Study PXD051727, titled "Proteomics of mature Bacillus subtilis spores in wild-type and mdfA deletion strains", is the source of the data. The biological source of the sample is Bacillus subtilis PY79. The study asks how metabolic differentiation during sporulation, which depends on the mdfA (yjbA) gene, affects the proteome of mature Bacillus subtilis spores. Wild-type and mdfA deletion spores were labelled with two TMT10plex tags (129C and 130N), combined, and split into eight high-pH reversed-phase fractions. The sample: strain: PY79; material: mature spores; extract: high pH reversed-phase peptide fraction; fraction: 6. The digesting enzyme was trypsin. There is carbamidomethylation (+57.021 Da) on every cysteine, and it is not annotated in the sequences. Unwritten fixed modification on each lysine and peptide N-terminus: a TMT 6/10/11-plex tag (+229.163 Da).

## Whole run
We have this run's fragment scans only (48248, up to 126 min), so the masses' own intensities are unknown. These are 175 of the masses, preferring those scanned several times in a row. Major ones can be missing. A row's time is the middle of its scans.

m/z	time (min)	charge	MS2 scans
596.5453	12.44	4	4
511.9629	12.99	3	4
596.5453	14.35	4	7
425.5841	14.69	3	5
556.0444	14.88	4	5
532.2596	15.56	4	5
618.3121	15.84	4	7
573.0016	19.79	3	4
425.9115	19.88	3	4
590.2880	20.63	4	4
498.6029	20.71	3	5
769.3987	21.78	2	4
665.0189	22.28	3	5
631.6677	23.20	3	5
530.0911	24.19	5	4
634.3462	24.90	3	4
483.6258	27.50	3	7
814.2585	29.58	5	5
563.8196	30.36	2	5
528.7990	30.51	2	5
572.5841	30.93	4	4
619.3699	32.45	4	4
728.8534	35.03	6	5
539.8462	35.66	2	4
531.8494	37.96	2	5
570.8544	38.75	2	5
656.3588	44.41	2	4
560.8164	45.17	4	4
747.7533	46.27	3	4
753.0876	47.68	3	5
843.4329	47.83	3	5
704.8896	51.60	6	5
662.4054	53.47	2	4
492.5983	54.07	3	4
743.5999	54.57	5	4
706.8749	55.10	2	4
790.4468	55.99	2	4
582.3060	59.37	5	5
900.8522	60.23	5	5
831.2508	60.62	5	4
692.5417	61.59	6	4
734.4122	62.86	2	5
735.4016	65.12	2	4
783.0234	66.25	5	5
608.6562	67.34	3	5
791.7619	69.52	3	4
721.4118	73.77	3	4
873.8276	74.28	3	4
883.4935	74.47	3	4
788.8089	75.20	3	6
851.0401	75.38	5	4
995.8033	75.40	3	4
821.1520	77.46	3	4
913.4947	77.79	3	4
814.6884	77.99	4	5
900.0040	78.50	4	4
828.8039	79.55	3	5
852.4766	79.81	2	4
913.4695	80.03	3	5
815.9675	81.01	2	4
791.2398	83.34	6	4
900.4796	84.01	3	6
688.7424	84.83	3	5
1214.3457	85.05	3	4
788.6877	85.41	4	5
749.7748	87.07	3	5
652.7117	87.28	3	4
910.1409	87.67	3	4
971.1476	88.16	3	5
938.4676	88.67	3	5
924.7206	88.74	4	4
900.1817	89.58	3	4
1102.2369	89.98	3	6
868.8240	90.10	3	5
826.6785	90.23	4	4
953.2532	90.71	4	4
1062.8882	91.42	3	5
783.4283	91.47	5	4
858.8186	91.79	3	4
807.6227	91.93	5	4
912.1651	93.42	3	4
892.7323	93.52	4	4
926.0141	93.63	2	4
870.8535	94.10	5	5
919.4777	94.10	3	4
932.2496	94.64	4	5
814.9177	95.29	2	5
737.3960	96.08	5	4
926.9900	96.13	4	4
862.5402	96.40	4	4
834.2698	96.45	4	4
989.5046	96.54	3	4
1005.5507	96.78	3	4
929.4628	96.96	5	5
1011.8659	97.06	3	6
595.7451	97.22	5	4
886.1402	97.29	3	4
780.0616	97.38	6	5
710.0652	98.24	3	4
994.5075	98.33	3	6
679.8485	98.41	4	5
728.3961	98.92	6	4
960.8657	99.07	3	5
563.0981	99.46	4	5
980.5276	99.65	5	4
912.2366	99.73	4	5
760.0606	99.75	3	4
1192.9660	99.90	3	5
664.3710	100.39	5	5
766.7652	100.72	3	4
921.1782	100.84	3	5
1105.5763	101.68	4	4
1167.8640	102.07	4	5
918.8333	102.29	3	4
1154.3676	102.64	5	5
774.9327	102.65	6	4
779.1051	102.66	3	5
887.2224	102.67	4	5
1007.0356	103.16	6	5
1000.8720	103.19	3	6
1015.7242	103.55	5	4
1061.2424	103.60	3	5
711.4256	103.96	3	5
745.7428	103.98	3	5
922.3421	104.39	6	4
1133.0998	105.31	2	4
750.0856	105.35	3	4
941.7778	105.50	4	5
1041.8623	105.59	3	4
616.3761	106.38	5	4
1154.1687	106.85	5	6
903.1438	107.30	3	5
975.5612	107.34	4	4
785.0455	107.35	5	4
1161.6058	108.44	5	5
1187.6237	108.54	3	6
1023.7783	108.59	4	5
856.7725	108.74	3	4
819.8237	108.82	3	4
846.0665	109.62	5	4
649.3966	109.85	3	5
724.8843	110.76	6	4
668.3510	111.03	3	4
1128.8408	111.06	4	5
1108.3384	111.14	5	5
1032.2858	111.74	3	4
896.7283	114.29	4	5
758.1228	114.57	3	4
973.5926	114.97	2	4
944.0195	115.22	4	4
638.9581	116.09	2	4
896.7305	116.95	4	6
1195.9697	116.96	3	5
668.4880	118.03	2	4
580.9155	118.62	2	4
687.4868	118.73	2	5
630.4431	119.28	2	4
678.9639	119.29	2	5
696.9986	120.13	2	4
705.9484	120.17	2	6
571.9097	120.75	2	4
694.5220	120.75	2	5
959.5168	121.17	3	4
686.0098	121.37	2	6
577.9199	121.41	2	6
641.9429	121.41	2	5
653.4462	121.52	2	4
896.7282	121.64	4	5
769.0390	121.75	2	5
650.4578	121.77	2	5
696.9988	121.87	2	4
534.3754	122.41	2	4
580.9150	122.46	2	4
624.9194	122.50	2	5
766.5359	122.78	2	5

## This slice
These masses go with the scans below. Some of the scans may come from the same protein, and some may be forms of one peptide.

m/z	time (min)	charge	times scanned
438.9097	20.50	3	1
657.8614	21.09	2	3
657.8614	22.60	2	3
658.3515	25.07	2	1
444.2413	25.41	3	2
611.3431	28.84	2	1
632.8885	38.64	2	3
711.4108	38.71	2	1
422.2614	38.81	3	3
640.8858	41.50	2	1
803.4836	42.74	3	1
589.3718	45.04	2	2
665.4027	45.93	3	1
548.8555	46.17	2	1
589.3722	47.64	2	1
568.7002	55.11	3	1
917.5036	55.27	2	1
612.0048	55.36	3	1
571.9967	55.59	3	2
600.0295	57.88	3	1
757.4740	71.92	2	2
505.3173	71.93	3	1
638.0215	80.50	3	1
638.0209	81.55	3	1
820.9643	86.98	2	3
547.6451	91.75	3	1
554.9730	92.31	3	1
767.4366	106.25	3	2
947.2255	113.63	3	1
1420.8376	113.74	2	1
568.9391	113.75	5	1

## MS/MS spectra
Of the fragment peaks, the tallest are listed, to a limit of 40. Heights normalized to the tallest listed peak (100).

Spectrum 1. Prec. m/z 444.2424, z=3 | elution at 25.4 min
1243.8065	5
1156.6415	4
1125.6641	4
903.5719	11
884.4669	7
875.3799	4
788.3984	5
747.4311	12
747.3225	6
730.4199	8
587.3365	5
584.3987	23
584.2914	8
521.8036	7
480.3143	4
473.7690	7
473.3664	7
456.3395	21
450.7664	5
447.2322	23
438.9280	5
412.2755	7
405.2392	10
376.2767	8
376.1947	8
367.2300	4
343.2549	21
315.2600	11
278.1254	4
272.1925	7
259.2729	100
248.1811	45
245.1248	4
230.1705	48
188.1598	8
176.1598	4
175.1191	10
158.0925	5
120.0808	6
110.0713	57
Annotation: {"y(1)": 175.1191, "y(3)": 376.1947, "y(4)": 447.2322, "y(5)": 584.2914, "y(6)": 747.3225, "y(7)": 875.3799, "b(1)": 343.2549, "b(2)": 456.3395, "b(3)": 584.3987, "b(4)": 747.4311, "y(1)-NH3": 158.0925, "y(2)-NH3": 245.1248, "a(1)": 315.2600, "H immonium": 110.0713, "tag ion": 230.1705}
Proposed sequence: ILQM[+31.9898]HANSR - 90%

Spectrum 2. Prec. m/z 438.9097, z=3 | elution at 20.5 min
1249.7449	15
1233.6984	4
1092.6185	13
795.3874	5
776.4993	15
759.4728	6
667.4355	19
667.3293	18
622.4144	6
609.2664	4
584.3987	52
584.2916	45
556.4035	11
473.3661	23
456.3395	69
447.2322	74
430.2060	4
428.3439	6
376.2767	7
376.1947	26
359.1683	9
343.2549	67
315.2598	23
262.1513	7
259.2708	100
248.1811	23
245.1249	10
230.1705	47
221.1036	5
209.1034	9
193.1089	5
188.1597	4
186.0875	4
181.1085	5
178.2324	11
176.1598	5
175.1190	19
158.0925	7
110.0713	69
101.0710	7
Compared with scan 1, the neutral mass is about 16.00 Da lighter. The peaks in common include scan 1's b(1), b(2), b(3), y(1), y(3), y(4) and y(5).
Annotation: {"y(1)": 175.1190, "y(2)": 262.1513, "y(3)": 376.1947, "y(4)": 447.2322, "y(5)": 584.2916, "b(1)": 343.2549, "b(2)": 456.3395, "b(3)": 584.3987, "y(1)-NH3": 158.0925, "y(2)-NH3": 245.1249, "y(3)-NH3": 359.1683, "y(4)-NH3": 430.2060, "y(6)-CH4SO": 667.3293, "y(7)-CH4SO": 795.3874, "b(4)-CH4SO": 667.4355, "a(1)": 315.2598, "a(2)": 428.3439, "a(3)": 556.4035, "internal HA-CO": 181.1085, "internal AN": 186.0875, "internal HA": 209.1034, "Q immonium": 101.0710, "H immonium": 110.0713, "tag ion": 230.1705}
Proposed sequence: ILQM[+15.9949]HANSR - 99%

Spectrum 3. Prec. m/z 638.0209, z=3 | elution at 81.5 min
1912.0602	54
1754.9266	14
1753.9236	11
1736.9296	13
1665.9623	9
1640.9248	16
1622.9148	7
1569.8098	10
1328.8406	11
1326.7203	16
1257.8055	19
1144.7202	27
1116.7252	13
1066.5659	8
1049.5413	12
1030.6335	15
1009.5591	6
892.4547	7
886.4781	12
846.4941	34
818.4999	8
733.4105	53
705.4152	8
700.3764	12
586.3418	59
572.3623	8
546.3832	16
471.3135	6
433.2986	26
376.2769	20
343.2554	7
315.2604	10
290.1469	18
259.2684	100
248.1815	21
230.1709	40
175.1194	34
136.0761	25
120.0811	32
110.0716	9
Annotation: {"y(1)": 175.1194, "y(2)": 290.1469, "y(9)": 1066.5659, "y(11)": 1326.7203, "y(14)": 1569.8098, "b(1)": 343.2554, "b(3)": 471.3135, "b(4)": 586.3418, "b(5)": 733.4105, "b(6)": 846.4941, "b(7)": 1009.5591, "b(13)": 1622.9148, "y(6)-NH3": 700.3764, "y(8)-NH3": 886.4781, "y(9)-NH3": 1049.5413, "a(1)": 315.2604, "a(5)": 705.4152, "a(6)": 818.4999, "prec": 1912.0602, "F immonium": 120.0811, "Y immonium": 136.0761, "tag ion": 230.1709}
Proposed sequence: IGADFLYSVGTLRDR - 99%

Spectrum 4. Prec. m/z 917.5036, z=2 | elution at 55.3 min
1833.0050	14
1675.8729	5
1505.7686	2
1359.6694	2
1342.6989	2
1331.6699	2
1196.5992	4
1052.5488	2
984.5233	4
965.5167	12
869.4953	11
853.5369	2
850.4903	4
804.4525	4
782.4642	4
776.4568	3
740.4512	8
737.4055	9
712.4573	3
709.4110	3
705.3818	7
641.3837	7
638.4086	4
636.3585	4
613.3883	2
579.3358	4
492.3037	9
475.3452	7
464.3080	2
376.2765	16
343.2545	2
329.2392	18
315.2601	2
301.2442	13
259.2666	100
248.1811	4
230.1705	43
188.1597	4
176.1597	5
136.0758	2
Annotation: {"y(1)": 376.2765, "y(2)": 475.3452, "y(3)": 638.4086, "y(5)": 782.4642, "y(6)": 869.4953, "y(7)": 984.5233, "y(11)": 1342.6989, "y(12)": 1505.7686, "b(1)": 329.2392, "b(2)": 492.3037, "b(3)": 579.3358, "b(4)": 636.3585, "b(5)": 737.4055, "b(6)": 850.4903, "b(7)": 965.5167, "b(8)": 1052.5488, "b(10)": 1196.5992, "b(11)": 1359.6694, "a(1)": 301.2442, "a(2)": 464.3080, "a(5)": 709.4110, "a(11)": 1331.6699, "Y immonium": 136.0758, "tag ion": 230.1705}
Proposed sequence: VYSGTLDSGSYVK - 99%

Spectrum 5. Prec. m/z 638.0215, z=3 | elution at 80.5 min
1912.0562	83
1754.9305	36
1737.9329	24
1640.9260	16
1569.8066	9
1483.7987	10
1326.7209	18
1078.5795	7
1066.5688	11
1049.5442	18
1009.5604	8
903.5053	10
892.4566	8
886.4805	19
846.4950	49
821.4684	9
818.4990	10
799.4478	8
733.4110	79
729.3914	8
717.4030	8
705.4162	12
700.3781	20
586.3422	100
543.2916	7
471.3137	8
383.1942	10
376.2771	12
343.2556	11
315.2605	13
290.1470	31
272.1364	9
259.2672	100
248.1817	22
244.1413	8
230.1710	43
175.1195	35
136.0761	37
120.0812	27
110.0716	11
Same precursor as scan 3. Recurring here: scan 3's b(5), b(6), b(7), y(1), y(2), y(9), y(11) and y(14).
Annotation: {"y(1)": 175.1195, "y(2)": 290.1470, "y(6)": 717.4030, "y(8)": 903.5053, "y(9)": 1066.5688, "y(11)": 1326.7209, "y(14)": 1569.8066, "b(1)": 343.2556, "b(3)": 471.3137, "b(4)": 586.3422, "b(5)": 733.4110, "b(6)": 846.4950, "b(7)": 1009.5604, "b(14)": 1737.9329, "y(2)-H2O": 272.1364, "y(6)-NH3": 700.3781, "y(7)-NH3": 799.4478, "y(8)-NH3": 886.4805, "y(9)-NH3": 1049.5442, "b(8)-H2O": 1078.5795, "a(1)": 315.2605, "a(5)": 705.4162, "a(6)": 818.4990, "prec": 1912.0562, "F immonium": 120.0812, "Y immonium": 136.0761, "tag ion": 230.1710}
Proposed sequence: IGADFLYSVGTLRDR - 99%

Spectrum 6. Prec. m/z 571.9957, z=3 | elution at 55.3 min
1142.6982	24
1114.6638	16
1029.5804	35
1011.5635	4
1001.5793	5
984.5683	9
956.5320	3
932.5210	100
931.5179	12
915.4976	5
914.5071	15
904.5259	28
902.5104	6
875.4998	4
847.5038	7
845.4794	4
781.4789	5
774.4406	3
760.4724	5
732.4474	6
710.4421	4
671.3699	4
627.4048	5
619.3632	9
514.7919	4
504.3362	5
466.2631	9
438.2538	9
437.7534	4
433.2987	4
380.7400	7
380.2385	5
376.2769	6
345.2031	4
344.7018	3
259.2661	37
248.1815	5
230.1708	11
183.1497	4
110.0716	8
Annotation: {"y(1)": 376.2769, "y(2)": 433.2987, "y(3)": 504.3362, "y(4)": 619.3632, "y(5)": 732.4474, "b(4)": 627.4048, "b(5)": 774.4406, "b(6)": 845.4794, "b(5)-CH4SO": 710.4421, "b(6)-CH4SO": 781.4789, "H immonium": 110.0716, "tag ion": 230.1708}
Proposed sequence: NIGIM[+15.9949]AHIDAGK - 90%

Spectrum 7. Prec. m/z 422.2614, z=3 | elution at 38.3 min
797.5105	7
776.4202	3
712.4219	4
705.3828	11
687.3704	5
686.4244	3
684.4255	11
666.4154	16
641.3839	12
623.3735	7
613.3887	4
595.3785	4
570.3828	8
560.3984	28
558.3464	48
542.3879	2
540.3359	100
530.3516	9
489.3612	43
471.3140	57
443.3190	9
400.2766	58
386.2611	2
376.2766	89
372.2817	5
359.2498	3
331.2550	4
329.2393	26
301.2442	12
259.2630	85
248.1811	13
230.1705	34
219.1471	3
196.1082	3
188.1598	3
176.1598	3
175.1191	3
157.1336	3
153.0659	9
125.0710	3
Annotation: {"y(1)": 376.2766, "y(2)": 489.3612, "y(3)": 560.3984, "b(1)": 329.2393, "b(2)": 400.2766, "b(3)": 471.3140, "b(4)": 558.3464, "b(5)": 705.3828, "b(6)": 776.4202, "y(1)-NH3": 359.2498, "y(3)-H2O": 542.3879, "b(4)-H2O": 540.3359, "b(5)-CH4SO": 641.3839, "b(5)-H2O": 687.3704, "b(6)-CH4SO": 712.4219, "a(1)": 301.2442, "a(2)": 372.2817, "a(3)": 443.3190, "a(4)": 530.3516, "tag ion": 230.1705}
Proposed sequence: VAASM[+15.9949]ALK - 99%

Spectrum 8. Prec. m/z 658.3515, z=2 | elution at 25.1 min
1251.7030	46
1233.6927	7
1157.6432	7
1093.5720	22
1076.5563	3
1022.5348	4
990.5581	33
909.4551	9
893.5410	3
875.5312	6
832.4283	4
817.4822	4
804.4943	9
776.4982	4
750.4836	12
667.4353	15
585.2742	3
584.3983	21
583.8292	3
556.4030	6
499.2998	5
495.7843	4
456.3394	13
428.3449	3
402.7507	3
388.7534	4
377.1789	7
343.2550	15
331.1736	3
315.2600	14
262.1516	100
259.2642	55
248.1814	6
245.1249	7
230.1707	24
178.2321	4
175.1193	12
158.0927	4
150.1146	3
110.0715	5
Compared with scan 2, the neutral mass is about 0.98 Da heavier. Recurring here: that scan's b(1), b(2), b(3), y(1) and y(2). Moved by the same mass: scan 2's y(3) to 377.1789, y(5) to 585.2742.
Annotation: {"y(1)": 175.1193, "y(2)": 262.1516, "y(3)": 377.1789, "y(5)": 585.2742, "b(1)": 343.2550, "b(2)": 456.3394, "b(3)": 584.3983, "y(1)-NH3": 158.0927, "y(2)-NH3": 245.1249, "y(8)-CH4SO": 909.4551, "b(4)-CH4SO": 667.4353, "b(5)-CH4SO": 804.4943, "b(6)-CH4SO": 875.5312, "b(7)-CH4SO": 990.5581, "a(1)": 315.2600, "a(2)": 428.3449, "a(3)": 556.4030, "H immonium": 110.0715, "tag ion": 230.1707}
Proposed sequence: ILQM[+15.9949]HAN[+0.9840]SR - 99%

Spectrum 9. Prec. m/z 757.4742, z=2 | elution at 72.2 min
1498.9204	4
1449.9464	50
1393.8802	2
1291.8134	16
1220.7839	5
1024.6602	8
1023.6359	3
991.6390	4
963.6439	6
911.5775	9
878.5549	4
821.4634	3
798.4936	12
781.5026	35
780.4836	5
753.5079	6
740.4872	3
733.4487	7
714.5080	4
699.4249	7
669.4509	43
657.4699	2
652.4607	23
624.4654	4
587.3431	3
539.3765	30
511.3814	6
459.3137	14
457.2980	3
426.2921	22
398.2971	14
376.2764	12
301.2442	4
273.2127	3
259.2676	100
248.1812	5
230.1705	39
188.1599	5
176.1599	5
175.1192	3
Annotation: {"y(1)": 376.2764, "y(4)": 733.4487, "b(2)": 426.2921, "b(3)": 539.3765, "b(4)": 652.4607, "b(5)": 781.5026, "b(6)": 878.5549, "b(7)": 991.6390, "y(2)-CH4SO": 459.3137, "y(4)-CH4SO": 669.4509, "y(5)-CH4SO": 798.4936, "y(6)-CH4SO": 911.5775, "y(7)-CH4SO": 1024.6602, "a(2)": 398.2971, "a(3)": 511.3814, "a(4)": 624.4654, "a(5)": 753.5079, "a(7)": 963.6439, "tag ion": 230.1705}
Proposed sequence: PVLLEPIM[+15.9949]K - 99%

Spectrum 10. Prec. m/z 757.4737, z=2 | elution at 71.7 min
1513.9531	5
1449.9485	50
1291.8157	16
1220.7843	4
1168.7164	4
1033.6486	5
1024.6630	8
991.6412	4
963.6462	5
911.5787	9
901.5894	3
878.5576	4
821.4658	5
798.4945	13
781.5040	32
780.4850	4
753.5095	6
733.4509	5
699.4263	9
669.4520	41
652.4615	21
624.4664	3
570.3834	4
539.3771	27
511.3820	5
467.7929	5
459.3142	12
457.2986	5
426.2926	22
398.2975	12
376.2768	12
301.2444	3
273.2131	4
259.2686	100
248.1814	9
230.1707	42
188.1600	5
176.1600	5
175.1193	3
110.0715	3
The same precursor as scan 9. Recurring here: scan 9's b(2), b(3), b(4), b(5), b(6), b(7), y(1) and y(4).
Annotation: {"y(1)": 376.2768, "y(4)": 733.4509, "b(2)": 426.2926, "b(3)": 539.3771, "b(4)": 652.4615, "b(5)": 781.5040, "b(6)": 878.5576, "b(7)": 991.6412, "y(2)-CH4SO": 459.3142, "y(4)-CH4SO": 669.4520, "y(5)-CH4SO": 798.4945, "y(6)-CH4SO": 911.5787, "y(7)-CH4SO": 1024.6630, "a(2)": 398.2975, "a(3)": 511.3820, "a(4)": 624.4664, "a(5)": 753.5095, "a(7)": 963.6462, "prec": 1513.9531, "tag ion": 230.1707}
Proposed sequence: PVLLEPIM[+15.9949]K - 99%

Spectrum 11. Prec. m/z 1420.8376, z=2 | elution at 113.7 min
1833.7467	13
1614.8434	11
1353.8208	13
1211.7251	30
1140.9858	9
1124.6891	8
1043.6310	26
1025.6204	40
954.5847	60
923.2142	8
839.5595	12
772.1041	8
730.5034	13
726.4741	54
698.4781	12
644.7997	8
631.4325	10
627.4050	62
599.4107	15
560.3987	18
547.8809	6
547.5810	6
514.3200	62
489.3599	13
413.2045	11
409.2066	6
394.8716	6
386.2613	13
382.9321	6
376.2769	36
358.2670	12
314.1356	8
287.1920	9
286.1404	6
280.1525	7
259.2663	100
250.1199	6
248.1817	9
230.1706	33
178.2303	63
Annotation: {"y(1)": 376.2769, "y(2)": 489.3599, "y(3)": 560.3987, "y(4)": 631.4325, "y(5)": 730.5034, "y(8)": 1043.6310, "y(10)": 1211.7251, "b(1)": 287.1920, "b(2)": 386.2613, "b(3)": 514.3200, "b(4)": 627.4050, "b(5)": 726.4741, "b(6)": 839.5595, "b(7)": 954.5847, "b(8)": 1025.6204, "b(9)": 1124.6891, "a(2)": 358.2670, "a(4)": 599.4107, "a(5)": 698.4781, "internal DAV": 286.1404, "internal PTD": 314.1356, "internal PTDV": 413.2045, "tag ion": 230.1706}
Proposed sequence: GVQLVLDAVLDYLPAPTDVAAIK isolated at M+1 - 99%

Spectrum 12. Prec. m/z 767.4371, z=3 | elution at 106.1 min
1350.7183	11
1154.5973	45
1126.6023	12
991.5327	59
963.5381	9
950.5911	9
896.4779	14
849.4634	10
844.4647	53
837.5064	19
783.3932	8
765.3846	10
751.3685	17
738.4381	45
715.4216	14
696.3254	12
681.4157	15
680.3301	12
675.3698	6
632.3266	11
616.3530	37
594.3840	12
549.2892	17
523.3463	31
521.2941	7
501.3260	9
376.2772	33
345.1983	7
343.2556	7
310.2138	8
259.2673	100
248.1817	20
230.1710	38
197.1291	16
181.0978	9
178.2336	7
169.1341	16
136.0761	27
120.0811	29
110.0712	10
Annotation: {"y(1)": 376.2772, "y(2)": 523.3463, "y(3)": 594.3840, "y(4)": 681.4157, "y(5)": 738.4381, "y(6)": 837.5064, "y(7)": 950.5911, "b(3)": 501.3260, "b(4)": 616.3530, "b(5)": 715.4216, "b(6)": 844.4647, "b(7)": 991.5327, "b(8)": 1154.5973, "b(10)": 1350.7183, "a(7)": 963.5381, "a(8)": 1126.6023, "internal PV-CO": 169.1341, "internal PV": 197.1291, "internal PVL": 310.2138, "F immonium": 120.0811, "Y immonium": 136.0761, "tag ion": 230.1710}
Proposed sequence: GTLN[+0.9840]VEFYPVLVGSAFK - 99%

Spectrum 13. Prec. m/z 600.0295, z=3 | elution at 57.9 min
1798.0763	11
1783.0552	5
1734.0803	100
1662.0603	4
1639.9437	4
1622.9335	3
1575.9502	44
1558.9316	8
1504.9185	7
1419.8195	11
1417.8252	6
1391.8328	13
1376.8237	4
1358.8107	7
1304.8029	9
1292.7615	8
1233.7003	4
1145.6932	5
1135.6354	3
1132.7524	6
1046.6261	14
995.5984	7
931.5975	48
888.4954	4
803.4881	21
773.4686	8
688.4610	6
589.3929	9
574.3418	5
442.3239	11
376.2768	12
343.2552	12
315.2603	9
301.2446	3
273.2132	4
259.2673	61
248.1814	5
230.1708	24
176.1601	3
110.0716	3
Annotation: {"y(1)": 376.2768, "y(4)": 995.5984, "b(1)": 343.2552, "b(2)": 442.3239, "b(3)": 589.3929, "b(4)": 688.4610, "b(5)": 803.4881, "y(3)-CH4SO": 574.3418, "y(4)-CH4SO": 931.5975, "y(5)-CH4SO": 1046.6261, "y(6)-CH4SO": 1145.6932, "y(7)-CH4SO": 1292.7615, "y(8)-CH4SO": 1391.8328, "b(8)-CH4SO": 1358.8107, "a(1)": 315.2603, "prec": 1798.0763, "tag ion": 230.1708}
Proposed sequence: IVFVN[+0.9840]KM[+15.9949]DK - 99%

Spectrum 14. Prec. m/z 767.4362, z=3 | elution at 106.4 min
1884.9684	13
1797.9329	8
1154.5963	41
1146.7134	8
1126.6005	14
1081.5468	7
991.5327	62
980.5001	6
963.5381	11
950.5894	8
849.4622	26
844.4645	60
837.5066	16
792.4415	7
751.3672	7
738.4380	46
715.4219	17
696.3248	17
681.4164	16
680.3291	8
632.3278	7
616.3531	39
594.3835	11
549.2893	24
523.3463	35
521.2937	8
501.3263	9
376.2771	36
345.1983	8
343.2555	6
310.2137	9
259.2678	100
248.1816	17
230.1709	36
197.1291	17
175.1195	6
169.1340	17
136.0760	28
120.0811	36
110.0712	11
The same precursor as scan 12 and at about the same time. Recurring here: that scan's b(8), y(1), y(2), y(3), y(4), y(5), y(6) and y(7).
Annotation: {"y(1)": 376.2771, "y(2)": 523.3463, "y(3)": 594.3835, "y(4)": 681.4164, "y(5)": 738.4380, "y(6)": 837.5066, "y(7)": 950.5894, "y(9)": 1146.7134, "b(3)": 501.3263, "b(4)": 616.3531, "b(5)": 715.4219, "b(6)": 844.4645, "b(7)": 991.5327, "b(8)": 1154.5963, "a(7)": 963.5381, "a(8)": 1126.6005, "internal PV-CO": 169.1340, "internal PV": 197.1291, "internal PVL": 310.2137, "F immonium": 120.0811, "Y immonium": 136.0760, "tag ion": 230.1709}
Proposed sequence: GTLN[+0.9840]VEFYPVLVGSAFK - 99%

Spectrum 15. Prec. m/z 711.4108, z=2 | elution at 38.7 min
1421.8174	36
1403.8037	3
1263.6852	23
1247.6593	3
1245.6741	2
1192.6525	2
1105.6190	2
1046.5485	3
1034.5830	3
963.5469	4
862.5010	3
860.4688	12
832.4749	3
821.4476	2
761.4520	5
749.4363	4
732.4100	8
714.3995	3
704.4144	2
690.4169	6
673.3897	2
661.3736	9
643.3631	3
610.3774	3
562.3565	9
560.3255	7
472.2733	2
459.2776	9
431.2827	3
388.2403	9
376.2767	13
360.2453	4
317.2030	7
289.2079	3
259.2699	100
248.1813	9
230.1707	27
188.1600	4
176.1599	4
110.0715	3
Annotation: {"y(1)": 376.2767, "y(2)": 562.3565, "y(3)": 690.4169, "y(4)": 761.4520, "y(5)": 862.5010, "y(6)": 963.5469, "y(7)": 1034.5830, "y(8)": 1105.6190, "b(1)": 317.2030, "b(2)": 388.2403, "b(3)": 459.2776, "b(4)": 560.3255, "b(5)": 661.3736, "b(6)": 732.4100, "b(7)": 860.4688, "b(8)": 1046.5485, "y(3)-NH3": 673.3897, "b(5)-H2O": 643.3631, "b(6)-H2O": 714.3995, "a(1)": 289.2079, "a(2)": 360.2453, "a(3)": 431.2827, "a(6)": 704.4144, "a(7)": 832.4749, "prec": 1421.8174, "tag ion": 230.1707}
Proposed sequence: SAATTAQWK - 99%

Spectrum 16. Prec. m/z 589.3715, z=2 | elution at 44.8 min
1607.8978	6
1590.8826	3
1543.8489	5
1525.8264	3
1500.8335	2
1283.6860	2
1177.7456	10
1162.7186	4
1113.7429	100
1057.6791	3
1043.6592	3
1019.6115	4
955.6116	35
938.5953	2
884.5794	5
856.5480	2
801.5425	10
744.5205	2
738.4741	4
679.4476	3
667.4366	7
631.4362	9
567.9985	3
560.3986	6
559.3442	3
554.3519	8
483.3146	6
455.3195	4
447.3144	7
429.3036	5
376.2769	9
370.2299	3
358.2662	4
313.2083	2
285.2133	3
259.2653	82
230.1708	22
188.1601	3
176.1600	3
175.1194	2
Annotation: {"y(1)": 376.2769, "y(2)": 447.3144, "y(3)": 560.3986, "y(4)": 631.4362, "y(5)": 744.5205, "y(6)": 801.5425, "y(1)-H2O": 358.2662, "y(2)-H2O": 429.3036, "b(2)-CH4SO": 370.2299, "b(3)-CH4SO": 483.3146, "b(4)-CH4SO": 554.3519, "b(5)-CH4SO": 667.4366, "b(6)-CH4SO": 738.4741, "prec": 1177.7456, "tag ion": 230.1708}
Proposed sequence: M[+15.9949]GIALAK - 90%

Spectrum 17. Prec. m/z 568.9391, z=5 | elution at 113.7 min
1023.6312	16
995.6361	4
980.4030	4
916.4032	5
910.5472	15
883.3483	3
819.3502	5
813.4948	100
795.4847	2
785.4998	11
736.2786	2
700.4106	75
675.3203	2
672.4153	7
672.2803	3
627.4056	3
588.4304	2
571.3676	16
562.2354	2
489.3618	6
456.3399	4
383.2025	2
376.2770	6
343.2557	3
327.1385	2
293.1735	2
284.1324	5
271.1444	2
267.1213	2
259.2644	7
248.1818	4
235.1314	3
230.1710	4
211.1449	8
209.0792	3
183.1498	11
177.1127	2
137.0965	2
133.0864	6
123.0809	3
Annotation: {"y(1)": 376.2770, "y(2)": 489.3618, "b(4)": 627.4056, "tag ion": 230.1710}
Proposed sequence: GVQLVLDAVLDYLPAPTDVAAIK isolated at M+1 - 45% / VIGM[+15.9949]FVNTLALRTYPKGEK - 15%
More than one peptide fits the precursor and some of the fragments.

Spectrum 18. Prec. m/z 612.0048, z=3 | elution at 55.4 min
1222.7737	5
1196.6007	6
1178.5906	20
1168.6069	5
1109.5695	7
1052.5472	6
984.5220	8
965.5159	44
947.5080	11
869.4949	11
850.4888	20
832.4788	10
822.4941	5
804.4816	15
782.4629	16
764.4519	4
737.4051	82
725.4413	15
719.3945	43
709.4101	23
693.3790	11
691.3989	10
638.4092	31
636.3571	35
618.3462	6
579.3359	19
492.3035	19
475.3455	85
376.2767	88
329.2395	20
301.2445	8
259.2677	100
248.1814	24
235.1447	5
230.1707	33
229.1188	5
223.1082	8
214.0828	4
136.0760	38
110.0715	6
Same neutral mass as scan 4, in a different charge state and at about the same time. Shared peaks include that scan's b(8), b(10), y(1), y(2), y(3), y(5), y(6) and y(7).
Annotation: {"y(1)": 376.2767, "y(2)": 475.3455, "y(3)": 638.4092, "y(4)": 725.4413, "y(5)": 782.4629, "y(6)": 869.4949, "y(7)": 984.5220, "b(1)": 329.2395, "b(2)": 492.3035, "b(3)": 579.3359, "b(4)": 636.3571, "b(5)": 737.4051, "b(6)": 850.4888, "b(7)": 965.5159, "b(8)": 1052.5472, "b(9)": 1109.5695, "b(10)": 1196.6007, "y(5)-H2O": 764.4519, "b(4)-H2O": 618.3462, "b(5)-H2O": 719.3945, "b(6)-H2O": 832.4788, "b(7)-H2O": 947.5080, "b(10)-H2O": 1178.5906, "a(1)": 301.2445, "a(5)": 709.4101, "a(6)": 822.4941, "a(10)": 1168.6069, "internal LD": 229.1188, "Y immonium": 136.0760, "tag ion": 230.1707}
Proposed sequence: VYSGTLDSGSYVK - 99%

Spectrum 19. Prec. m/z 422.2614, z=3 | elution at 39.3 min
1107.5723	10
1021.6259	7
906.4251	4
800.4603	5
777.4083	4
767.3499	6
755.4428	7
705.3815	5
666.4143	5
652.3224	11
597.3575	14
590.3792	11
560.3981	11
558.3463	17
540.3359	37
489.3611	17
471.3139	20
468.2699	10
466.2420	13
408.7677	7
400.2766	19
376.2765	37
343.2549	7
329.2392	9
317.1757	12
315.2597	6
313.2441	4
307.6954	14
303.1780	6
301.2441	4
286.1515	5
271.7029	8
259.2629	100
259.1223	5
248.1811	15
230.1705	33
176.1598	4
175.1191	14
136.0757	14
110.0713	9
The same precursor as scan 7. The peaks in common include scan 7's b(1), b(2), b(3), b(4), b(5), y(1), y(2) and y(3).
Annotation: {"y(1)": 376.2765, "y(2)": 489.3611, "y(3)": 560.3981, "b(1)": 329.2392, "b(2)": 400.2766, "b(3)": 471.3139, "b(4)": 558.3463, "b(5)": 705.3815, "b(4)-H2O": 540.3359, "a(1)": 301.2441, "tag ion": 230.1705}
Proposed sequence: VAASM[+15.9949]ALK - 99%
Probably mixed in: IRDWYQR/3 at m/z 422.57, with y(1) 175.1191, y(2) 303.1780, y(3) 466.2420, y(4) 652.3224, y(5) 767.3499, b(4) 800.4603

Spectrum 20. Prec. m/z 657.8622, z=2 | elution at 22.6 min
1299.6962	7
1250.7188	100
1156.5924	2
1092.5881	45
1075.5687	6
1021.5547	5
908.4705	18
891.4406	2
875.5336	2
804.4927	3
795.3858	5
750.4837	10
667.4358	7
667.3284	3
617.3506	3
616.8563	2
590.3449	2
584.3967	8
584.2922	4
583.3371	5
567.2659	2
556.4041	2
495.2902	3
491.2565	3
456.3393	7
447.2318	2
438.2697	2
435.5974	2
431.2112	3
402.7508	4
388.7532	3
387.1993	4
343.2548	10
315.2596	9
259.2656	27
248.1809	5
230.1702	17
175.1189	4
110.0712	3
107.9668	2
Same neutral mass as scan 2, in a different charge state, but 2 min later. The peaks in common include scan 2's b(1), b(2), b(3), y(1), y(4) and y(5).
Annotation: {"y(1)": 175.1189, "y(4)": 447.2318, "y(5)": 584.2922, "b(1)": 343.2548, "b(2)": 456.3393, "b(3)": 584.3967, "y(5)-NH3": 567.2659, "y(6)-CH4SO": 667.3284, "y(7)-CH4SO": 795.3858, "y(8)-CH4SO": 908.4705, "b(4)-CH4SO": 667.4358, "b(5)-CH4SO": 804.4927, "b(6)-CH4SO": 875.5336, "a(1)": 315.2596, "a(3)": 556.4041, "H immonium": 110.0712, "tag ion": 230.1702}
Proposed sequence: ILQM[+15.9949]HANSR - 90%

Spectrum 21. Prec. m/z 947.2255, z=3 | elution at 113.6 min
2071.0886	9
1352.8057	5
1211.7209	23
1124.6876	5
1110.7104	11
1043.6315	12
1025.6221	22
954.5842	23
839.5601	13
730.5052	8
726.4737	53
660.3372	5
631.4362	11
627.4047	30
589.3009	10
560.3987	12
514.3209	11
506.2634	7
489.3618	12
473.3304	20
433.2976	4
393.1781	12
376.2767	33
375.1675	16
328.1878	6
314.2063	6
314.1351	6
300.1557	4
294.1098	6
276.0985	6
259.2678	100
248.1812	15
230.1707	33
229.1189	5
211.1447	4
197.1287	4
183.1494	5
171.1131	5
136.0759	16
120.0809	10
Annotation: {"y(1)": 376.2767, "y(2)": 489.3618, "y(3)": 560.3987, "y(4)": 631.4362, "y(5)": 730.5052, "y(8)": 1043.6315, "y(10)": 1211.7209, "b(3)": 514.3209, "b(4)": 627.4047, "b(5)": 726.4737, "b(6)": 839.5601, "b(7)": 954.5842, "b(8)": 1025.6221, "b(9)": 1124.6876, "b(11)": 1352.8057, "internal AV": 171.1131, "internal LP-CO": 183.1494, "internal LP": 211.1447, "internal LD": 229.1189, "internal LDA": 300.1557, "internal PTD": 314.1351, "internal VLD": 328.1878, "Y immonium": 136.0759, "tag ion": 230.1707}
Proposed sequence: GVQLVLDAVLDYLPAPTDVAAIK - 99%

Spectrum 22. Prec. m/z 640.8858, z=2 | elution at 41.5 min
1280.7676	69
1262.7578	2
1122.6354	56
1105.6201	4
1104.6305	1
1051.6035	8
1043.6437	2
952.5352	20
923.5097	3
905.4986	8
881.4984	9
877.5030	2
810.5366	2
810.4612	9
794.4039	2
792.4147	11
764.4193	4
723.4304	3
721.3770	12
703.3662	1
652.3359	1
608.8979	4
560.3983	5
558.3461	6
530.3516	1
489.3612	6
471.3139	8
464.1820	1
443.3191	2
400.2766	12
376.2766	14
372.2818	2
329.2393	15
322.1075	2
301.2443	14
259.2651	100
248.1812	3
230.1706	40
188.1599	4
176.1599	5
Against scan 7, the neutral mass is about 15.99 Da heavier. Recurring here: scan 7's b(1), b(2), b(3), b(4), y(1), y(2) and y(3). Moved by the same mass: that scan's b(5) to 721.3770, b(6) to 792.4147.
Annotation: {"y(1)": 376.2766, "y(2)": 489.3612, "y(3)": 560.3983, "y(4)": 723.4304, "y(5)": 810.4612, "y(6)": 881.4984, "y(7)": 952.5352, "b(1)": 329.2393, "b(2)": 400.2766, "b(3)": 471.3139, "b(4)": 558.3461, "b(5)": 721.3770, "b(6)": 792.4147, "b(7)": 905.4986, "b(5)-H2O": 703.3662, "a(1)": 301.2443, "a(2)": 372.2818, "a(3)": 443.3191, "a(4)": 530.3516, "a(6)": 764.4193, "a(7)": 877.5030, "prec": 1280.7676, "internal ASM[+31.9898]": 322.1075, "tag ion": 230.1706}
Proposed sequence: VAASM[+31.9898]ALK - 90%

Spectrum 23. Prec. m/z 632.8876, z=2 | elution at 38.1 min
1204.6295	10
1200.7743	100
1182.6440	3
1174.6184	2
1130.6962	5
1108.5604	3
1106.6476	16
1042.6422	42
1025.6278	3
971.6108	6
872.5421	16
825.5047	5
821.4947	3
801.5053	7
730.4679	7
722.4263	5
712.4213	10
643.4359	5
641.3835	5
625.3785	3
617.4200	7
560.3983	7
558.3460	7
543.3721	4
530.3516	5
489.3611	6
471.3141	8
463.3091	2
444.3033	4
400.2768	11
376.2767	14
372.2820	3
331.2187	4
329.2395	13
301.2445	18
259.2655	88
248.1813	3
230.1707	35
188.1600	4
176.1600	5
The same neutral mass as scan 7, in a different charge state and at about the same time. Recurring here: that scan's b(1), b(2), b(3), b(4), y(1), y(2) and y(3).
Annotation: {"y(1)": 376.2767, "y(2)": 489.3611, "y(3)": 560.3983, "b(1)": 329.2395, "b(2)": 400.2768, "b(3)": 471.3141, "b(4)": 558.3460, "y(3)-NH3": 543.3721, "y(4)-CH4SO": 643.4359, "y(5)-CH4SO": 730.4679, "y(6)-CH4SO": 801.5053, "y(7)-CH4SO": 872.5421, "b(5)-CH4SO": 641.3835, "b(6)-CH4SO": 712.4213, "b(7)-CH4SO": 825.5047, "a(1)": 301.2445, "a(2)": 372.2820, "a(4)": 530.3516, "tag ion": 230.1707}
Proposed sequence: VAASM[+15.9949]ALK - 99%

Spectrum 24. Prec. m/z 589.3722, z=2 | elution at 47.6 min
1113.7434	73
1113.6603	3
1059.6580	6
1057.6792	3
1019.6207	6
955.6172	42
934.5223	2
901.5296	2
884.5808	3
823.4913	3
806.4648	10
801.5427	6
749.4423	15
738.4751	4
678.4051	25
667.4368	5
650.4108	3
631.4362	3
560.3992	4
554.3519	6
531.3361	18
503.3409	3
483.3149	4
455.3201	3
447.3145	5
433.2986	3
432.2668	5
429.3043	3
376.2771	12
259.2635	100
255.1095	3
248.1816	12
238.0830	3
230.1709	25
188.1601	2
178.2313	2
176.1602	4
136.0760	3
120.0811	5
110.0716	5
Same precursor as scan 16, but 3 min later. Shared peaks include scan 16's y(1), y(2), y(3), y(4) and y(6).
Annotation: {"y(1)": 376.2771, "y(2)": 447.3145, "y(3)": 560.3992, "y(4)": 631.4362, "y(6)": 801.5427, "y(2)-H2O": 429.3043, "b(3)-CH4SO": 483.3149, "b(4)-CH4SO": 554.3519, "b(5)-CH4SO": 667.4368, "b(6)-CH4SO": 738.4751, "tag ion": 230.1709}
Proposed sequence: M[+15.9949]GIALAK - 90%

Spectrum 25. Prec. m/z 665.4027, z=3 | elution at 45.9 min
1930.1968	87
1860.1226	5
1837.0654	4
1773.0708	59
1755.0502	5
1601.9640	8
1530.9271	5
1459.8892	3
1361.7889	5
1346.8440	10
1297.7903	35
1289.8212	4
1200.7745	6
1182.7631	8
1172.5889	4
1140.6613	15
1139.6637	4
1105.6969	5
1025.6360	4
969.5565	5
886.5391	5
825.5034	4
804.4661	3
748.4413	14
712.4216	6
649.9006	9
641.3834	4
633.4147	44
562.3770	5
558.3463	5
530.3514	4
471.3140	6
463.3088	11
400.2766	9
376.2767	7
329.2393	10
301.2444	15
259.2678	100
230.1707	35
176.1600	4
Relative to scan 7, this peptide measures about 729.42 Da heavier. Shared peaks include scan 7's b(1), b(2), b(3), b(4) and y(1). Moved by the same mass: scan 7's y(3) to 1289.8212 (y(8) here).
Annotation: {"y(1)": 376.2767, "y(2)": 463.3088, "y(3)": 562.3770, "y(4)": 633.4147, "y(5)": 748.4413, "y(6)": 1105.6969, "y(8)": 1289.8212, "b(1)": 329.2393, "b(2)": 400.2766, "b(3)": 471.3140, "b(4)": 558.3463, "b(9)": 1361.7889, "y(7)-H2O": 1200.7745, "y(10)-CH4SO": 1459.8892, "y(11)-CH4SO": 1530.9271, "y(12)-CH4SO": 1601.9640, "b(5)-CH4SO": 641.3834, "b(6)-CH4SO": 712.4216, "b(7)-CH4SO": 825.5034, "b(8)-CH4SO": 1182.7631, "b(9)-CH4SO": 1297.7903, "a(1)": 301.2444, "a(4)": 530.3514, "tag ion": 230.1707}
Proposed sequence: VAASM[+15.9949]ALKN[+0.9840]AVSK - 99%

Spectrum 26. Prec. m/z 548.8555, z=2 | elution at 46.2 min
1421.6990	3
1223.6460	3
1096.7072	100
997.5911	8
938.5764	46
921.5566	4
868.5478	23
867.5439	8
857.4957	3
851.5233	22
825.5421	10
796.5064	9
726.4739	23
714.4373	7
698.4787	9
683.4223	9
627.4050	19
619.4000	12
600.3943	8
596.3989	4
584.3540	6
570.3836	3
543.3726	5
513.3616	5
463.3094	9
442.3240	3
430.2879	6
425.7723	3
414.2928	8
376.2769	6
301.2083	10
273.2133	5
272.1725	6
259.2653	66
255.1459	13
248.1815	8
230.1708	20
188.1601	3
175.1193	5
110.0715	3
Annotation: {"y(1)": 175.1193, "y(2)": 272.1725, "y(6)": 584.3540, "y(7)": 683.4223, "y(8)": 796.5064, "b(1)": 301.2083, "b(2)": 414.2928, "b(3)": 513.3616, "b(4)": 570.3836, "b(5)": 627.4050, "b(6)": 726.4739, "b(7)": 825.5421, "y(2)-NH3": 255.1459, "a(1)": 273.2133, "a(6)": 698.4787, "prec": 1096.7072, "tag ion": 230.1708}
Proposed sequence: AIVGGVVPR - 99%

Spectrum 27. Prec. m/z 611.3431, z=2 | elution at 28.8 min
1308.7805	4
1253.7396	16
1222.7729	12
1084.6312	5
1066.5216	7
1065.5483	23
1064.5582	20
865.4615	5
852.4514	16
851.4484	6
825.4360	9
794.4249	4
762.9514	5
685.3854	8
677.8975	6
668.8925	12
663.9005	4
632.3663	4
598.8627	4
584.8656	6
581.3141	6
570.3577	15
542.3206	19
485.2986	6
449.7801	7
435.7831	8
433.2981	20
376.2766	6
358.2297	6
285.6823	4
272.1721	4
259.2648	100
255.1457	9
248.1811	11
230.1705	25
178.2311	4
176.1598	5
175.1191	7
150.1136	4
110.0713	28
Annotation: {"y(1)": 175.1191, "y(2)": 272.1721, "b(1)": 358.2297, "b(5)": 794.4249, "b(6)": 851.4484, "y(2)-NH3": 255.1457, "tag ion": 230.1705}
Proposed sequence: QATTYGVPR - 90%

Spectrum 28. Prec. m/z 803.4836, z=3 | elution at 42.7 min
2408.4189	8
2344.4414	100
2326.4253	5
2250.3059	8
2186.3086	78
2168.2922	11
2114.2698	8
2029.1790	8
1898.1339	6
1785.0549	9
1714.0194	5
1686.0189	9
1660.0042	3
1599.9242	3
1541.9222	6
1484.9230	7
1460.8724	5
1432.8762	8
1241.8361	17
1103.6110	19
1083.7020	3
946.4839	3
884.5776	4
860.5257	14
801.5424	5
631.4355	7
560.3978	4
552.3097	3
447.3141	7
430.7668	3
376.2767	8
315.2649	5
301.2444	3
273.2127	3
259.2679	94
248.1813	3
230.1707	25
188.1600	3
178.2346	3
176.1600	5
Compared with scan 24, the neutral mass is about 1230.70 Da heavier. Recurring here: that scan's y(1), y(2), y(3), y(4) and y(6).
Annotation: {"y(1)": 376.2767, "y(2)": 447.3141, "y(3)": 560.3978, "y(4)": 631.4355, "y(6)": 801.5424, "b(4)": 860.5257, "b(4)++": 430.7668, "b(6)": 1103.6110, "b(6)++": 552.3097, "b(7)": 1460.8724, "y(7)-CH4SO": 884.5776, "y(8)-CH4SO": 1241.8361, "y(10)-CH4SO": 1484.9230, "b(10)-CH4SO": 1714.0194, "b(11)-CH4SO": 1785.0549, "b(12)-CH4SO": 1898.1339, "a(7)": 1432.8762, "tag ion": 230.1707}
Proposed sequence: SKADQDKM[+15.9949]GIALAK - 90%

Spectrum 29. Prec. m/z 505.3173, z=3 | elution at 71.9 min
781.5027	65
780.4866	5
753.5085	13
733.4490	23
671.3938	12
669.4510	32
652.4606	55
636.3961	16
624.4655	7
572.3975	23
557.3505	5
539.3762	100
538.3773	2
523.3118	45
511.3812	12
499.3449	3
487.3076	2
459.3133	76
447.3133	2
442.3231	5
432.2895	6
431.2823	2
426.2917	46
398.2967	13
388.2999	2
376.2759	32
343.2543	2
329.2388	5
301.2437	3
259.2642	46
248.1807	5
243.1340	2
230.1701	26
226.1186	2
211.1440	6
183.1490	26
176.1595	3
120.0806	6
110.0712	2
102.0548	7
The same neutral mass as scan 10, at another charge and at about the same time. The peaks in common include that scan's b(2), b(3), b(4), b(5), y(1) and y(4).
Annotation: {"y(1)": 376.2759, "y(2)": 523.3118, "y(3)": 636.3961, "y(4)": 733.4490, "b(2)": 426.2917, "b(3)": 539.3762, "b(4)": 652.4606, "b(5)": 781.5027, "y(2)-CH4SO": 459.3133, "y(3)-CH4SO": 572.3975, "y(4)-CH4SO": 669.4510, "a(2)": 398.2967, "a(3)": 511.3812, "a(4)": 624.4655, "a(5)": 753.5085, "internal PI-CO": 183.1490, "internal PI": 211.1440, "internal LE": 243.1340, "E immonium": 102.0548, "tag ion": 230.1701}
Proposed sequence: PVLLEPIM[+15.9949]K - 99%

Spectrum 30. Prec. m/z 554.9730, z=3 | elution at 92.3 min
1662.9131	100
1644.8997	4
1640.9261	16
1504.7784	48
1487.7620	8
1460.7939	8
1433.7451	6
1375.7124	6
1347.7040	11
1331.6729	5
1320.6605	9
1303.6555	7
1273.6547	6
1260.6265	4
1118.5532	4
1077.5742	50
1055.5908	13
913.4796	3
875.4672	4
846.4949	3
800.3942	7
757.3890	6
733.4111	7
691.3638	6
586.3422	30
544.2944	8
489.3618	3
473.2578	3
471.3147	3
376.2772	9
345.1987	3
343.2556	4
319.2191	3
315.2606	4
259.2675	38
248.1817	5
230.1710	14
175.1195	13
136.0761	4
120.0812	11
Annotation: no assignments
Proposed sequence: unidentified

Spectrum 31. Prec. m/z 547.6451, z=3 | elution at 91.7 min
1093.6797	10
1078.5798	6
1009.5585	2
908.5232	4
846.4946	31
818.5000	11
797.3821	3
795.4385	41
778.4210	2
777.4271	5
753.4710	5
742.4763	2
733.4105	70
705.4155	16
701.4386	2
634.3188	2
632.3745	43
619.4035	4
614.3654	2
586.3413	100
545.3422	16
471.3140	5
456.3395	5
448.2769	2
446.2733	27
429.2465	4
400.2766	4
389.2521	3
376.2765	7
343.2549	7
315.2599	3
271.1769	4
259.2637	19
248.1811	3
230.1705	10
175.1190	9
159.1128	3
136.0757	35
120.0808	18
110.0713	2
Compared with scan 3, this peptide measures about 271.13 Da lighter. The peaks in common include scan 3's b(1), b(3), b(4), b(5), b(6), b(7) and y(1). Moved by the same mass: that scan's y(9) to 795.4385 (y(7) here).
Annotation: {"y(1)": 175.1190, "y(3)": 389.2521, "y(4)": 446.2733, "y(5)": 545.3422, "y(6)": 632.3745, "y(7)": 795.4385, "y(8)": 908.5232, "b(1)": 343.2549, "b(2)": 400.2766, "b(3)": 471.3140, "b(4)": 586.3413, "b(5)": 733.4105, "b(6)": 846.4946, "b(7)": 1009.5585, "y(2)-NH3": 271.1769, "y(4)-NH3": 429.2465, "y(6)-H2O": 614.3654, "y(7)-H2O": 777.4271, "b(8)-H2O": 1078.5798, "a(1)": 315.2599, "a(5)": 705.4155, "a(6)": 818.5000, "F immonium": 120.0808, "Y immonium": 136.0757, "tag ion": 230.1705}
Proposed sequence: IGADFLYSVGTLR - 99%

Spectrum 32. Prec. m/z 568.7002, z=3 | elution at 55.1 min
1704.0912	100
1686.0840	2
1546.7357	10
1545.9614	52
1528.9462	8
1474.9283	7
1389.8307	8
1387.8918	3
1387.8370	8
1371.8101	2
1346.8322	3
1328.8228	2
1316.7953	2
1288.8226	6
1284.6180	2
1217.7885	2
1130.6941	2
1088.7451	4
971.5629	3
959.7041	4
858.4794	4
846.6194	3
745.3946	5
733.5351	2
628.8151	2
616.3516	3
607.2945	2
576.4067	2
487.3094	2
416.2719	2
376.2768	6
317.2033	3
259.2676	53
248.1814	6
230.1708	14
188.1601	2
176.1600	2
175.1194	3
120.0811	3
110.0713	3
Annotation: {"y(1)": 376.2768, "y(2)": 733.5351, "y(3)": 846.6194, "y(4)": 959.7041, "y(5)": 1088.7451, "y(6)": 1217.7885, "y(7)": 1288.8226, "y(8)": 1387.8918, "b(1)": 317.2033, "b(2)": 416.2719, "b(3)": 487.3094, "b(4)": 616.3516, "b(5)": 745.3946, "b(6)": 858.4794, "b(7)": 971.5629, "b(8)": 1328.8228, "prec": 1704.0912, "tag ion": 230.1708}
Proposed sequence: SVAEEIIKK - 99%

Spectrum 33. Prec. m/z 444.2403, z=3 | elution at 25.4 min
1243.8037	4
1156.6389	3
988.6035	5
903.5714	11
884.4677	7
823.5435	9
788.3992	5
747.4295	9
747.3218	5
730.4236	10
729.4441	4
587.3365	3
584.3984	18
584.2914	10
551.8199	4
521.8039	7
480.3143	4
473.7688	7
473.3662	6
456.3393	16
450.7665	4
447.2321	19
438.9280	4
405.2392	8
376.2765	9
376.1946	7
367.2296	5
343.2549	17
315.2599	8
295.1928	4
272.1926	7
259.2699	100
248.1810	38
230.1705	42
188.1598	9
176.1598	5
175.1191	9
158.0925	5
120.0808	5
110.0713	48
The same precursor as scan 1 and at about the same time. The peaks in common include that scan's b(2), b(3), b(4), y(1), y(3), y(4), y(5) and y(6).
Annotation: {"y(1)": 175.1191, "y(3)": 376.1946, "y(4)": 447.2321, "y(5)": 584.2914, "y(6)": 747.3218, "b(1)": 343.2549, "b(2)": 456.3393, "b(3)": 584.3984, "b(4)": 747.4295, "y(1)-NH3": 158.0925, "a(1)": 315.2599, "H immonium": 110.0713, "tag ion": 230.1705}
Proposed sequence: ILQM[+31.9898]HANSR - 90%

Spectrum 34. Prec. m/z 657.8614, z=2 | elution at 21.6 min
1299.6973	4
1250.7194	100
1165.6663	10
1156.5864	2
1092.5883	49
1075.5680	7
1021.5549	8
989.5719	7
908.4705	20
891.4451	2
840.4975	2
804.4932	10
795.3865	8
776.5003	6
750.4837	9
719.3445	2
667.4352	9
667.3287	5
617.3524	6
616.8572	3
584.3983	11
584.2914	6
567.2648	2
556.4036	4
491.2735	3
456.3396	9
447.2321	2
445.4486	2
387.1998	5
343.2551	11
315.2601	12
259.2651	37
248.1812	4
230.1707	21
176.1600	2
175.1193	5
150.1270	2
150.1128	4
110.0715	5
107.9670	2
The same neutral mass as scan 2, in a different charge state. Recurring here: that scan's b(1), b(2), b(3), y(1), y(4) and y(5).
Annotation: {"y(1)": 175.1193, "y(4)": 447.2321, "y(5)": 584.2914, "b(1)": 343.2551, "b(2)": 456.3396, "b(3)": 584.3983, "y(5)-NH3": 567.2648, "y(6)-CH4SO": 667.3287, "y(7)-CH4SO": 795.3865, "y(8)-CH4SO": 908.4705, "b(4)-CH4SO": 667.4352, "b(5)-CH4SO": 804.4932, "b(7)-CH4SO": 989.5719, "a(1)": 315.2601, "a(3)": 556.4036, "H immonium": 110.0715, "tag ion": 230.1707}
Proposed sequence: ILQM[+15.9949]HANSR - 99%

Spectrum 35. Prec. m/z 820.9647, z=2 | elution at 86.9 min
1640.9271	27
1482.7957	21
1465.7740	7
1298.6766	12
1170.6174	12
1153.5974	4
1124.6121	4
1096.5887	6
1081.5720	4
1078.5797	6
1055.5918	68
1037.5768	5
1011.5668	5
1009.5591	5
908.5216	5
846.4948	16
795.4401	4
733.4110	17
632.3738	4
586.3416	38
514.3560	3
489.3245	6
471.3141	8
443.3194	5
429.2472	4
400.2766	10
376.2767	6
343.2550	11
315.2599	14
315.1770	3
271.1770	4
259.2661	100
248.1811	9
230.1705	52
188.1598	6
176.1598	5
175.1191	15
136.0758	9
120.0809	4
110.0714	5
The same neutral mass as scan 31, at another charge, but 5 min earlier. Recurring here: scan 31's b(4), b(5), b(6), b(7), y(1), y(6), y(7) and y(8).
Annotation: {"y(1)": 175.1191, "y(6)": 632.3738, "y(7)": 795.4401, "y(8)": 908.5216, "y(9)": 1055.5918, "y(10)": 1170.6174, "y(12)": 1298.6766, "b(1)": 343.2550, "b(2)": 400.2766, "b(3)": 471.3141, "b(4)": 586.3416, "b(5)": 733.4110, "b(6)": 846.4948, "b(7)": 1009.5591, "b(8)": 1096.5887, "y(2)-NH3": 271.1770, "y(4)-NH3": 429.2472, "y(9)-H2O": 1037.5768, "y(10)-NH3": 1153.5974, "b(8)-H2O": 1078.5797, "a(1)": 315.2599, "a(3)": 443.3194, "prec": 1640.9271, "F immonium": 120.0809, "Y immonium": 136.0758, "tag ion": 230.1705}
Proposed sequence: IGADFLYSVGTLR - 99%

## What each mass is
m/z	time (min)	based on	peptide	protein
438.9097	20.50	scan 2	ILQM[+15.9949]HANSR	fusA
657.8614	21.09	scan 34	ILQM[+15.9949]HANSR	fusA
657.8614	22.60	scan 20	ILQM[+15.9949]HANSR	fusA
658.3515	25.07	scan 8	ILQM[+15.9949]HAN[+0.9840]SR	fusA
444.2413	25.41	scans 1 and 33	ILQM[+31.9898]HANSR	fusA
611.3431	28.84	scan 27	QATTYGVPR	fusA
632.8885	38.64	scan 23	VAASM[+15.9949]ALK	fusA
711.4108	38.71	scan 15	SAATTAQWK	fusA
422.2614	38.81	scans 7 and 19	VAASM[+15.9949]ALK	fusA
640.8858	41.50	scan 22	VAASM[+31.9898]ALK	fusA
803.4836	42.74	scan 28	SKADQDKM[+15.9949]GIALAK	fusA
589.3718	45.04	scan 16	M[+15.9949]GIALAK	fusA
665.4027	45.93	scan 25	VAASM[+15.9949]ALKN[+0.9840]AVSK	fusA
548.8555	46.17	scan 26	AIVGGVVPR	fusA
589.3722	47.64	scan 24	M[+15.9949]GIALAK	fusA
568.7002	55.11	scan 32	SVAEEIIKK	fusA
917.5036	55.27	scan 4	VYSGTLDSGSYVK	fusA
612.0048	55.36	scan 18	VYSGTLDSGSYVK	fusA
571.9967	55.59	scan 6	NIGIM[+15.9949]AHIDAGK	fusA
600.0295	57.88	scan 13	IVFVN[+0.9840]KM[+15.9949]DK	fusA
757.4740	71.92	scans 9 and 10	PVLLEPIM[+15.9949]K	fusA
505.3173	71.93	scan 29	PVLLEPIM[+15.9949]K	fusA
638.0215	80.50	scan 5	IGADFLYSVGTLRDR	fusA
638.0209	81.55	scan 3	IGADFLYSVGTLRDR	fusA
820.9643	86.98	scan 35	IGADFLYSVGTLR	fusA
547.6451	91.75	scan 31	IGADFLYSVGTLR	fusA
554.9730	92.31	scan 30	unassigned	-
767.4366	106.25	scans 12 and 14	GTLN[+0.9840]VEFYPVLVGSAFK	fusA
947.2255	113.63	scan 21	GVQLVLDAVLDYLPAPTDVAAIK	fusA
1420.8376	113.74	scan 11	GVQLVLDAVLDYLPAPTDVAAIK isolated at M+1	fusA
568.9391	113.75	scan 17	GVQLVLDAVLDYLPAPTDVAAIK isolated at M+1 (only a guess)	fusA, if the peptide is right

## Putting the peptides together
- Scans 1, 2, 3, 4, 5, 6, 7, 8, 9, 10, 11, 12, 13, 14, 15, 16, 18, 19, 20, 21, 22, 23, 24, 25, 26, 27, 28, 29, 31, 32, 33, 34 and 35: 17 peptides of Elongation factor G (fusA, P80868). These scans cover residues 12-23, 65-73, 122-154, 247-263, 266-288, 329-341, 354-362, 415-428, 526-534, 582-594, 597-605 and 680-688 of its 692 residues. Scan 17 may belong here too.